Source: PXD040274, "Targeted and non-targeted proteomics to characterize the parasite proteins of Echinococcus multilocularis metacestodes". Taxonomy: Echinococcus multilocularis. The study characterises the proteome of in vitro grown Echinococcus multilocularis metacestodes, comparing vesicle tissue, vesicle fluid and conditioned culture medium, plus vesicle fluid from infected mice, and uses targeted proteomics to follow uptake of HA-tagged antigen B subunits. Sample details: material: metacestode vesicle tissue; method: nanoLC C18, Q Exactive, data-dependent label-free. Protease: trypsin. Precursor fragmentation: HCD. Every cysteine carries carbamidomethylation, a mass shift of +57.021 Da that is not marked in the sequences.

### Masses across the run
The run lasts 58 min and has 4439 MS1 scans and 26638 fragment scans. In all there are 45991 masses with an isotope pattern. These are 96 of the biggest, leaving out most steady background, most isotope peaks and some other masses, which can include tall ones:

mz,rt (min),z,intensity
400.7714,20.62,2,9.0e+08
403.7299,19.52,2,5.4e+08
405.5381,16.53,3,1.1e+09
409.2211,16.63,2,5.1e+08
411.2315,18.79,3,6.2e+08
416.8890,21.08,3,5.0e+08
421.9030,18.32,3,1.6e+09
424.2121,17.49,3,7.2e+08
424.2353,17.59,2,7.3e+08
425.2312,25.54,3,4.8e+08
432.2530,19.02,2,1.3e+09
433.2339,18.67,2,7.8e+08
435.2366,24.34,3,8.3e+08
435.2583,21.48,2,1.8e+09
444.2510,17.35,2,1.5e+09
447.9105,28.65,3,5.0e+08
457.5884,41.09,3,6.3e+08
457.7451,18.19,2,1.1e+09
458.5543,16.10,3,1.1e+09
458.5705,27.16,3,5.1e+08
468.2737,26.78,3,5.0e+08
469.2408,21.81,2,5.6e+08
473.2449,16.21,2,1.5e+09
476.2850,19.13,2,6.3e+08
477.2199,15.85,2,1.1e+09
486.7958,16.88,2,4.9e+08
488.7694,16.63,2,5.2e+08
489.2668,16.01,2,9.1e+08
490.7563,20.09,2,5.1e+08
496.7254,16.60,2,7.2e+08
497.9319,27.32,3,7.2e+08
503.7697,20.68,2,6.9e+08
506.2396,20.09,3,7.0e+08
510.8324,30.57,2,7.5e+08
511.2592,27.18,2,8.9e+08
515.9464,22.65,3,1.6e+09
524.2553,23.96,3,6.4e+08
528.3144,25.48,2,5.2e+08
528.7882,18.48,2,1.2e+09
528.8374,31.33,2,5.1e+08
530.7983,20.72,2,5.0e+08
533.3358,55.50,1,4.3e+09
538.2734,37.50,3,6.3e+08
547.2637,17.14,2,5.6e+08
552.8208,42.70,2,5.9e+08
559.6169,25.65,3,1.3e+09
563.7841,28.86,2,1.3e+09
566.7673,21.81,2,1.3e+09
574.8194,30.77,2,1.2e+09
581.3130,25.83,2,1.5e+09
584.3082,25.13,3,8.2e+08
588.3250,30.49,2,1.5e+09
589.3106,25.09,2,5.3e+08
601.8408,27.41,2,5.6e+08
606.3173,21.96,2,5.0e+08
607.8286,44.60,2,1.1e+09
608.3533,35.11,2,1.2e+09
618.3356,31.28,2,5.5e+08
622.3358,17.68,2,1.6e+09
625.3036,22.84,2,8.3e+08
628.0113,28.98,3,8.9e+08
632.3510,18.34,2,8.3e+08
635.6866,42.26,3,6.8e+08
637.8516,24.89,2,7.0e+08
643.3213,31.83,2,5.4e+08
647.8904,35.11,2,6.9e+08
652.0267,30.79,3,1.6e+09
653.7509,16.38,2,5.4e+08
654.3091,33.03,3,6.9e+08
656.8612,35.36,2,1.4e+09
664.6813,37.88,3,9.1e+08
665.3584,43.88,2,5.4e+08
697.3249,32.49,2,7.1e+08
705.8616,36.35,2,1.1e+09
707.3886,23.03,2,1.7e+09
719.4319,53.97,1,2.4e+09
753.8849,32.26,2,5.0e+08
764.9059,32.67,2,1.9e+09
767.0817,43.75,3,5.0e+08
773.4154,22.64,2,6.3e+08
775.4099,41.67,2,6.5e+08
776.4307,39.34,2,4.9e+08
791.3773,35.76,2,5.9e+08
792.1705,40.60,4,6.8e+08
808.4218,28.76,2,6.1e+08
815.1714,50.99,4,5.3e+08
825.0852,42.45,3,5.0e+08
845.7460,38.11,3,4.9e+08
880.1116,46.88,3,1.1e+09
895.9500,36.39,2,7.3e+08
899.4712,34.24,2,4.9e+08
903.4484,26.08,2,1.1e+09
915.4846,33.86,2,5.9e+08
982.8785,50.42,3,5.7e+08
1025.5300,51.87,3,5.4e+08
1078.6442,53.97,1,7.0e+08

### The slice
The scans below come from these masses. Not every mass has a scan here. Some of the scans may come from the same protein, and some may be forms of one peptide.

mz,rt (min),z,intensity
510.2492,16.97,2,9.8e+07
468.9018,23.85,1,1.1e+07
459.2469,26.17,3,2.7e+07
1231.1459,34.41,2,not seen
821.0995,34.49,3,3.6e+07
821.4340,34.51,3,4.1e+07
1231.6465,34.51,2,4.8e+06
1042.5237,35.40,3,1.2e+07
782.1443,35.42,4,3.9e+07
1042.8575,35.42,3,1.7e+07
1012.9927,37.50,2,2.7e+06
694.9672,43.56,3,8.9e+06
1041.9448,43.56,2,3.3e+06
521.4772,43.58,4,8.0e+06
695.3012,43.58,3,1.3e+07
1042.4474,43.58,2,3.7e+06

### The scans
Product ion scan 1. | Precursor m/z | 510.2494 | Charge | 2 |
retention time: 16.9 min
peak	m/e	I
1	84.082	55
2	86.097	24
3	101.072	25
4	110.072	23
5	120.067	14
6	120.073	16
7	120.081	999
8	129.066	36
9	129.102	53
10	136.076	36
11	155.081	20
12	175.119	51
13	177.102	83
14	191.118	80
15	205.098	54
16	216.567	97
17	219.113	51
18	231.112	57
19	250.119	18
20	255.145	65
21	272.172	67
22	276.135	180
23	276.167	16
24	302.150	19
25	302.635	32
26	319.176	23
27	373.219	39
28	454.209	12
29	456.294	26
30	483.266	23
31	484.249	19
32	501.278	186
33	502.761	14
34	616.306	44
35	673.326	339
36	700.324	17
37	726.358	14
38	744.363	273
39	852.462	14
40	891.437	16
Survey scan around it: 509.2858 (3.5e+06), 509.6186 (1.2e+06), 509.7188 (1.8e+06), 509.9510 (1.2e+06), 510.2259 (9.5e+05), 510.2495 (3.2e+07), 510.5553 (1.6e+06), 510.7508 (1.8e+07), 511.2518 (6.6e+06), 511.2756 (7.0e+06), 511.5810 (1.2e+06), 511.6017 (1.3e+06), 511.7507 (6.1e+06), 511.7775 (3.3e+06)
Best candidate: AGFAGDQTPR
Confidence: secure
From: Beta centractin (EmuJ_000994000, A0A068YIV9)
Annotated peaks: imm F (120.081), y6 (673.326), y7 (744.363), y4 (501.278), b3 (276.135), internal-GF-28 (177.102), internal-FA-28 (191.118), y2 (272.172), y2-17 (255.145), internal-GF (205.098), internal-FA (219.113), y1 (175.119), y5 (616.306), y3 (373.219), b2 (129.066), a2 (101.072), y4-18 (483.266), y4-17 (484.249), y8 (891.437), y7-18 (726.358)

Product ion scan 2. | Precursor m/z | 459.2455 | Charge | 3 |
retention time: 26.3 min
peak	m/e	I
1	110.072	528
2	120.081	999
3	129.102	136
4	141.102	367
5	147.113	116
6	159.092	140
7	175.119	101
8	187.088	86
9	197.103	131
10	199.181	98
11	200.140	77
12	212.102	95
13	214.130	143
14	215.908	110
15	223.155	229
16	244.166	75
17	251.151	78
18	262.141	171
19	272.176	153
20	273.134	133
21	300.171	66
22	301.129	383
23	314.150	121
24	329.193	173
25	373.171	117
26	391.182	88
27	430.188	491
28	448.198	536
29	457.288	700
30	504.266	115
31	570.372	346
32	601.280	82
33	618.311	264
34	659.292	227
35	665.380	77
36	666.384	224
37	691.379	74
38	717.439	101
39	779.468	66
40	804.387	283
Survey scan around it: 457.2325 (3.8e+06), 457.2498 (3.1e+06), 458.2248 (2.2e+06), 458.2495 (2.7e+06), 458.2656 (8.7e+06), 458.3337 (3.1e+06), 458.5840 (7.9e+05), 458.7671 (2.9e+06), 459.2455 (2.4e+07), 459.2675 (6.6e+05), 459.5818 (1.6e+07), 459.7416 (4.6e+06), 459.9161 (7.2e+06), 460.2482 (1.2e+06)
Best candidate: HYFPNFIGRPK
Confidence: secure
From: Beta centractin (EmuJ_000994000, A0A068YIV9)
Annotated peaks: imm F (120.081), y4 (457.288), b3 (448.198), imm H (110.072), b3-18 (430.188), b2 (301.129), y5 (570.372), b5 (659.292), internal-GR (214.130), y1-18 (129.102), y1 (147.113), y6 (717.439), internal-PN (212.102), y2 (244.166)

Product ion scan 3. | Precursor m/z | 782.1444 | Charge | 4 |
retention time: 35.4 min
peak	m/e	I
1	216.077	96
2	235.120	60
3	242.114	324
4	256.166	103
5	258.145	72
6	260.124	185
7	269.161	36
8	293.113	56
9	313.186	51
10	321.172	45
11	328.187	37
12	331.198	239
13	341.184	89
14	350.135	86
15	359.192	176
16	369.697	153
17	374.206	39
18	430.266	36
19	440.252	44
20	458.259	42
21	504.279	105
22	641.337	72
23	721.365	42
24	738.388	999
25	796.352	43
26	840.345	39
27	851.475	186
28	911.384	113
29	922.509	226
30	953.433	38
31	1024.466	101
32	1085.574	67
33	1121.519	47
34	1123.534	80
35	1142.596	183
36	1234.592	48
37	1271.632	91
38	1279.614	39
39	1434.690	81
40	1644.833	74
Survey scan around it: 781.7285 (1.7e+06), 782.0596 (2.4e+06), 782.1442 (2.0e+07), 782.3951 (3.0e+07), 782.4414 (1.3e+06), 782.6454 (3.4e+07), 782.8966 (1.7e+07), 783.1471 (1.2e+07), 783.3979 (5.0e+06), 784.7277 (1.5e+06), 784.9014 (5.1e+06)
Best candidate: TTGVVLDSGDGVTHAAPIYEGYALPHSIER
Confidence: probable
From: Beta centractin (EmuJ_000994000, A0A068YIV9)
Annotated peaks: y6 (738.388), b3-18 (242.114), a4 (331.198), y8 (922.509), y7 (851.475), b3 (260.124), y10 (1142.596), b4 (359.192), y6^2 (369.697), y4 (504.279), internal-GVV (256.166), y11 (1271.632), b4-18 (341.184), internal-YEG (350.135), y12 (1434.690), y14 (1644.833), internal-TGV (258.145), y5 (641.337), y9 (1085.574), internal-PH (235.120), internal-YE (293.113), y5^2 (321.172), b5-18 (440.252), b5 (458.259), y6-17 (721.365), internal-PIY (374.206), internal-VLD (328.187), a5 (430.266)

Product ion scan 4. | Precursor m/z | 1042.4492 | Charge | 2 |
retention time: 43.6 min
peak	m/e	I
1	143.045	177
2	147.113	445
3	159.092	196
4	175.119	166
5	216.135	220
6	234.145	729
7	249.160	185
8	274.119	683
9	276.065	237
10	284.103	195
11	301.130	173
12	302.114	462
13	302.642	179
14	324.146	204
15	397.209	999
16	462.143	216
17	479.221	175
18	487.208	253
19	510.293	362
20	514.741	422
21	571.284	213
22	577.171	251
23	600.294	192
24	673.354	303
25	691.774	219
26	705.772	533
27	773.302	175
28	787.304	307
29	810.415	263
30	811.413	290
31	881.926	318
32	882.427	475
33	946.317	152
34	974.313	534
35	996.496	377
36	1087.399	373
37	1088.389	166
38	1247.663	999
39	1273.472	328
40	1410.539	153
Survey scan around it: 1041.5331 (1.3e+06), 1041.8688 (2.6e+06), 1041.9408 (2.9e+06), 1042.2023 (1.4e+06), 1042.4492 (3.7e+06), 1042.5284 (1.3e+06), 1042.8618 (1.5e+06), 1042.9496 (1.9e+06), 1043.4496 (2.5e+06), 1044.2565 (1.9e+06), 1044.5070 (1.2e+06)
Best candidate: DWCDMEHIWHYIYSK isolated at M+1
Confidence: secure
From: Beta centractin (EmuJ_000994000, A0A068YIV9)
Annotated peaks: y3 (397.209), y2 (234.145), a2 (274.119), b7 (974.313), b10^2 (705.772), b2 (302.114), y1 (147.113), y7 (996.496), b8 (1087.399), y4 (510.293), b9 (1273.472), b11^2 (787.304), y5 (673.354), y6+i (811.413), y6 (810.415), internal-WHY (487.208), b4 (577.171), internal-CD (276.065), y2-18 (216.135), b3 (462.143), internal-WH (324.146), imm W (159.092), b2-18 (284.103), internal-IWHY (600.294), internal-HY (301.130), b10 (1410.539), a7 (946.317)

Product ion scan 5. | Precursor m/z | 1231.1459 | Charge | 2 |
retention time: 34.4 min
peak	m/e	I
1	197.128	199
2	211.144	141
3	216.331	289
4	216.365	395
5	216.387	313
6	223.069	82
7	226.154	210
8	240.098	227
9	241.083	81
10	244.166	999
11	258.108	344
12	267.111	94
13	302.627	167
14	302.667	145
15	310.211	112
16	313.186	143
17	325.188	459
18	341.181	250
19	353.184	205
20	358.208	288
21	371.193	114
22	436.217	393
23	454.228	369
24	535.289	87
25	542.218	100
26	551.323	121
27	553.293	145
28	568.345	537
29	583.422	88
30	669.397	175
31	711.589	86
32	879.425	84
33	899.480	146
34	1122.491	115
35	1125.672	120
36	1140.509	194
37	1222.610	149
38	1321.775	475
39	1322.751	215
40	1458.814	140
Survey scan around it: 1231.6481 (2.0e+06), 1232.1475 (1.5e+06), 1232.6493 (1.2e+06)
Best candidate: EQLTVSSEEHPVLLTETPLNPK
Confidence: probable
From: Beta centractin (EmuJ_000994000, A0A068YIV9)
Annotated peaks: y2 (244.166), y5 (568.345), y12 (1321.775), internal-PLN (325.188), b4-18 (454.228), b2 (258.108), y3 (358.208), y3-17 (341.181), b2-18 (240.098), y2-18 (226.154), b3-18 (353.184), internal-PV (197.128), b10 (1140.509), y6 (669.397), precursor-17^2 (1222.610), y8 (899.480), b5-18 (553.293), internal-PL (211.144), y13 (1458.814), y5-17 (551.323), y10 (1125.672), b10-18 (1122.491), b3 (371.193), internal-PVL (310.211), internal-EH (267.111), b2-17 (241.083)

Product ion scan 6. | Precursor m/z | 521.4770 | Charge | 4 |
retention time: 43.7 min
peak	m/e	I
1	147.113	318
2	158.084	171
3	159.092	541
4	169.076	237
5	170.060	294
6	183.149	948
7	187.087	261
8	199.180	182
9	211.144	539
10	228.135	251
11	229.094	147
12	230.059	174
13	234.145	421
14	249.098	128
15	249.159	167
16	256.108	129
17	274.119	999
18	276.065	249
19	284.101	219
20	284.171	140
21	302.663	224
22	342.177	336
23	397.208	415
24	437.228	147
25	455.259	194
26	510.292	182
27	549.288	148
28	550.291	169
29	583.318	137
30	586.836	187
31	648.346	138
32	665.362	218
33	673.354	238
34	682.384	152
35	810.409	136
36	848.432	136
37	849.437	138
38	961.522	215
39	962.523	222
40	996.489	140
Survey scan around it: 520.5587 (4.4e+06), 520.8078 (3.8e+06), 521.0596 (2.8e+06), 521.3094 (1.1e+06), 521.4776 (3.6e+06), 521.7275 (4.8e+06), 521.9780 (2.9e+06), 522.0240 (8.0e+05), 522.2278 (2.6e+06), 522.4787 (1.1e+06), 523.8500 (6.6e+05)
Best candidate: DWCDMEHIWHYIYSK
Confidence: secure
From: Beta centractin (EmuJ_000994000, A0A068YIV9)
Annotated peaks: a2 (274.119), imm W (159.092), y2 (234.145), y3 (397.208), y1 (147.113), y5 (673.354), b2-18 (284.101), y4 (510.292), internal-HIW (437.228), y7 (996.489), y6 (810.409)
Likely co-fragmented peptide: INNIQVIIPILEAVHQHK (4+, m/z 520.56): b2 (228.135), y2 (284.171), b3 (342.177), b4 (455.259), y4 (549.288), b5 (583.318), b6 (682.384), y7 (848.432), y8 (961.522)

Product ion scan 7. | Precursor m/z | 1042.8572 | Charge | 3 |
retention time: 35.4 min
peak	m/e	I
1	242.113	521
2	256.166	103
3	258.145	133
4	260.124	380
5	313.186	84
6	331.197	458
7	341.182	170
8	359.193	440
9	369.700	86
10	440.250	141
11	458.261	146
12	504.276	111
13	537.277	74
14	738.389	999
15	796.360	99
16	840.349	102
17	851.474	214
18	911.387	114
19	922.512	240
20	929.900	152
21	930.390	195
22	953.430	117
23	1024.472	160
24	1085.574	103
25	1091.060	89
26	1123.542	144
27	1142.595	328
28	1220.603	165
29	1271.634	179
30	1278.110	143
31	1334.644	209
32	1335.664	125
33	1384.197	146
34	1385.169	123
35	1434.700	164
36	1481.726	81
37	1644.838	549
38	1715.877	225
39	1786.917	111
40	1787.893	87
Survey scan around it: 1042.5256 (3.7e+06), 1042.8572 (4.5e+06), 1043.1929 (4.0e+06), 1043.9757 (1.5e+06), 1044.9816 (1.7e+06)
Best candidate: TTGVVLDSGDGVTHAAPIYEGYALPHSIER isolated at M+1
Confidence: secure
From: Beta centractin (EmuJ_000994000, A0A068YIV9)
Annotated peaks: y6 (738.389), y14 (1644.838), b3-18 (242.113), a4 (331.197), b4 (359.193), b3 (260.124), y10 (1142.595), y8 (922.512), y15 (1715.877), y7 (851.474), y25^2 (1334.644), y11 (1271.634), b4-18 (341.182), y23^2 (1220.603), y12 (1434.700), b5 (458.261), y26^2 (1384.197), y24^2 (1278.110), b5-18 (440.250), internal-TGV (258.145), y16 (1786.917), y4 (504.276), y9 (1085.574), internal-GVV (256.166), y20^2 (1091.060), y6^2 (369.700), b16 (1481.726)

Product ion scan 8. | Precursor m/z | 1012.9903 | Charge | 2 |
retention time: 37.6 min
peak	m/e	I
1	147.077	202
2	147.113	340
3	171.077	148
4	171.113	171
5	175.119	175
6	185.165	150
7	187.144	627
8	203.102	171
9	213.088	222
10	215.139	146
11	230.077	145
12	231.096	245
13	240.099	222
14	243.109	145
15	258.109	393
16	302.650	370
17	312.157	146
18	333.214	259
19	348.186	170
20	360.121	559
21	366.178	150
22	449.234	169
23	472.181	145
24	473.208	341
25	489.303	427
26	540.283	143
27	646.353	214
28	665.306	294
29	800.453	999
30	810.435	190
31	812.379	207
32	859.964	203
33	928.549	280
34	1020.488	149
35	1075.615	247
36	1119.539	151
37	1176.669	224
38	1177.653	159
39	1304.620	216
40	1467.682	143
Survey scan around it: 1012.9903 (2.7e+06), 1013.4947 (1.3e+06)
Best candidate: unknown

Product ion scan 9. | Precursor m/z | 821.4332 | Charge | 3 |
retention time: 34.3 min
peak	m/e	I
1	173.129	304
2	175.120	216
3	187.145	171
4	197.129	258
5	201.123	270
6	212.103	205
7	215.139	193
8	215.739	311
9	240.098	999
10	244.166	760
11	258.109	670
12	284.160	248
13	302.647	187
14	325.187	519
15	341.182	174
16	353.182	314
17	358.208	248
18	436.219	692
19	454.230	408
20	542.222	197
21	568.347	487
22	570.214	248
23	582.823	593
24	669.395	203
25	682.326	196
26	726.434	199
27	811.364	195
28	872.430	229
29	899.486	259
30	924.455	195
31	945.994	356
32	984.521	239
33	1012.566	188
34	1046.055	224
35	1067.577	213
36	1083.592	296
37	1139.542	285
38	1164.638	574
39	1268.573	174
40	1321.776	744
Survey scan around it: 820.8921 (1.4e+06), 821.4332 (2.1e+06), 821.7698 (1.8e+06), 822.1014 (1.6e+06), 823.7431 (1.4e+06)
Best candidate: EQLTVSSEEHPVLLTETPLNPK isolated at M+1
Confidence: probable
From: Beta centractin (EmuJ_000994000, A0A068YIV9)
Annotated peaks: b2-18 (240.098), y2 (244.166), y12 (1321.776), b2 (258.109), internal-PLN (325.187), y5 (568.347), b4-18 (454.230), y17^2 (945.994), b3-18 (353.182), internal-TV-28 (173.129), internal-TV (201.123), y8 (899.486), internal-PV (197.129), y3 (358.208), y19^2 (1046.055), internal-NP (212.103), y6 (669.395), internal-LT (215.139), y9 (1012.566), y3-17 (341.182), internal-LT-28 (187.145)

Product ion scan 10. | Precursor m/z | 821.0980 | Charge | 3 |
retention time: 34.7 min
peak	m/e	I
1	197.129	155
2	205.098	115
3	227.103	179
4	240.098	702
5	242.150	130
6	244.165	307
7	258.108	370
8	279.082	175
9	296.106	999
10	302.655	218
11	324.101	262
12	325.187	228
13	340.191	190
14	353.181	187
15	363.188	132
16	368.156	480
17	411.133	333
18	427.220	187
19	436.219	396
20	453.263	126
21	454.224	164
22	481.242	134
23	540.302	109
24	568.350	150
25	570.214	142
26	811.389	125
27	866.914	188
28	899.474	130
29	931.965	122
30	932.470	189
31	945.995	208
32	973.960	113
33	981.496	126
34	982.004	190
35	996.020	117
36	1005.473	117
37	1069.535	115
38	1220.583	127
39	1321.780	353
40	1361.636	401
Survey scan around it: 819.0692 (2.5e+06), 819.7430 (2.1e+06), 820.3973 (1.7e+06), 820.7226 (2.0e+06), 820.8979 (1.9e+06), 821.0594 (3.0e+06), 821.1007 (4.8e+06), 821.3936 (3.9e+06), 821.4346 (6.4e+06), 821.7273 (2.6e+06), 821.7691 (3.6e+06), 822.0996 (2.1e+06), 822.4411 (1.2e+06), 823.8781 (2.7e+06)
The same neutral mass as scan 5, in a different charge state and at about the same time. The peaks in common include that scan's b2, y2, y5, y8 and y12.
Best candidate: EQLTVSSEEHPVLLTETPLNPK
Confidence: probable
From: Beta centractin (EmuJ_000994000, A0A068YIV9)
Annotated peaks: b2-18 (240.098), b2 (258.108), y12 (1321.780), y2 (244.165), internal-PLN (325.187), y17^2 (945.995), b3-18 (353.181), b4-18 (454.224), y5 (568.350), y8 (899.474), b18^2 (996.020)

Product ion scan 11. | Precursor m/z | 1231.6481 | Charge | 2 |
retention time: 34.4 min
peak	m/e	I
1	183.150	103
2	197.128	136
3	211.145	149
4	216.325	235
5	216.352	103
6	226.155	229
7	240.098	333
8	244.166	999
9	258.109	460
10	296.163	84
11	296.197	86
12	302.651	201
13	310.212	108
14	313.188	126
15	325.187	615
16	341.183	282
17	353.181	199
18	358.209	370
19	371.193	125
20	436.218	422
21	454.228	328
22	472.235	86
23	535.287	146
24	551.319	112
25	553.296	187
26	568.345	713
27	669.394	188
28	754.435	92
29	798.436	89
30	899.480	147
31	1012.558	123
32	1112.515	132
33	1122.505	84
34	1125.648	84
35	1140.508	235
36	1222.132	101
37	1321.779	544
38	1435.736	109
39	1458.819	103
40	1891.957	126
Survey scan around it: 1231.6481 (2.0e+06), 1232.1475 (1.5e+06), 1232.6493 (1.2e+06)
Best candidate: EQLTVSSEEHPVLLTETPLNPK isolated at M+1
Confidence: secure
From: Beta centractin (EmuJ_000994000, A0A068YIV9)
Annotated peaks: y2 (244.166), y5 (568.345), internal-PLN (325.187), y12 (1321.779), b2 (258.109), y3 (358.209), b2-18 (240.098), b4-18 (454.228), y3-17 (341.183), b10 (1140.508), y2-18 (226.155), b3-18 (353.181), y6 (669.394), b5-18 (553.296), internal-PL (211.145), y8 (899.480), internal-PV (197.128), a10 (1112.515), b3 (371.193), y9 (1012.558), y5-17 (551.319), internal-PVL (310.212), internal-PL-28 (183.150), y13 (1458.819), precursor-18^2 (1222.132), y7 (798.436), b4 (472.235), b10-18 (1122.505), y10 (1125.648)

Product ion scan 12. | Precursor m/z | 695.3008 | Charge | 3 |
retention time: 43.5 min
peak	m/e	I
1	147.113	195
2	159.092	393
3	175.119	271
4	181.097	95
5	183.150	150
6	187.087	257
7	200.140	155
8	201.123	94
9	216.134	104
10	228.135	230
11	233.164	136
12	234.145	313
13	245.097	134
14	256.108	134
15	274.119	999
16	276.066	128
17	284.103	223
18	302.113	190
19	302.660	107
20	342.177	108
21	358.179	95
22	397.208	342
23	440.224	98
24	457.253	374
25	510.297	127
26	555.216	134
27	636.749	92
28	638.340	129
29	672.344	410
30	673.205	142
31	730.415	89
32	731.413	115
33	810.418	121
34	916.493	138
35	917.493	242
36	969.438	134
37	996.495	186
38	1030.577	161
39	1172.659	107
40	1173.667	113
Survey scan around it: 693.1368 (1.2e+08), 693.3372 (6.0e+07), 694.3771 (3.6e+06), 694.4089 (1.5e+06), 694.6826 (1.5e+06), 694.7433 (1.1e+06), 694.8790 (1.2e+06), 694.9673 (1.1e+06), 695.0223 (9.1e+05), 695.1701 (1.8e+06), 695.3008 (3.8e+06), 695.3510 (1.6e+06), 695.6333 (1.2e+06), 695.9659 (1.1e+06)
Best candidate: DWCDMEHIWHYIYSK isolated at M+1
Confidence: secure
From: Beta centractin (EmuJ_000994000, A0A068YIV9)
Annotated peaks: a2 (274.119), imm W (159.092), y3 (397.208), y2 (234.145), b2-18 (284.103), y1 (147.113), b2 (302.113), y7 (996.495), internal-CD (276.066), y4 (510.297), y6 (810.418), y2-18 (216.134)

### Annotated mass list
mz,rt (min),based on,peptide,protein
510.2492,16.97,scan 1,AGFAGDQTPR,Beta centractin (A0A068YIV9)
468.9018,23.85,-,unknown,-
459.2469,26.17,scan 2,HYFPNFIGRPK,Beta centractin (A0A068YIV9)
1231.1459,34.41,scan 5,EQLTVSSEEHPVLLTETPLNPK,Beta centractin (A0A068YIV9)
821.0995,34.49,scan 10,EQLTVSSEEHPVLLTETPLNPK,Beta centractin (A0A068YIV9)
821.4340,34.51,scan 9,EQLTVSSEEHPVLLTETPLNPK isolated at M+1,Beta centractin (A0A068YIV9)
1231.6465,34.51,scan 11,EQLTVSSEEHPVLLTETPLNPK isolated at M+1,Beta centractin (A0A068YIV9)
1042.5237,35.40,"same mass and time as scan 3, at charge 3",TTGVVLDSGDGVTHAAPIYEGYALPHSIER,Beta centractin (A0A068YIV9)
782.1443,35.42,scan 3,TTGVVLDSGDGVTHAAPIYEGYALPHSIER,Beta centractin (A0A068YIV9)
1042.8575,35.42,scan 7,TTGVVLDSGDGVTHAAPIYEGYALPHSIER isolated at M+1,Beta centractin (A0A068YIV9)
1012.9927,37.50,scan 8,unknown,-
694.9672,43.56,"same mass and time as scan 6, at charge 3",DWCDMEHIWHYIYSK,Beta centractin (A0A068YIV9)
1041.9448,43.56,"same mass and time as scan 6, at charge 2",DWCDMEHIWHYIYSK,Beta centractin (A0A068YIV9)
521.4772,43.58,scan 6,DWCDMEHIWHYIYSK,Beta centractin (A0A068YIV9)
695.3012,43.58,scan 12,DWCDMEHIWHYIYSK isolated at M+1,Beta centractin (A0A068YIV9)
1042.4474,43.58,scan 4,DWCDMEHIWHYIYSK isolated at M+1,Beta centractin (A0A068YIV9)

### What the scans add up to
- Scans 1, 2, 3, 4, 5, 6, 7, 9, 10, 11 and 12: 5 peptides of Beta centractin (EmuJ_000994000, A0A068YIV9). These scans cover residues 21-41, 80-116 and 151-180 of its 395 residues.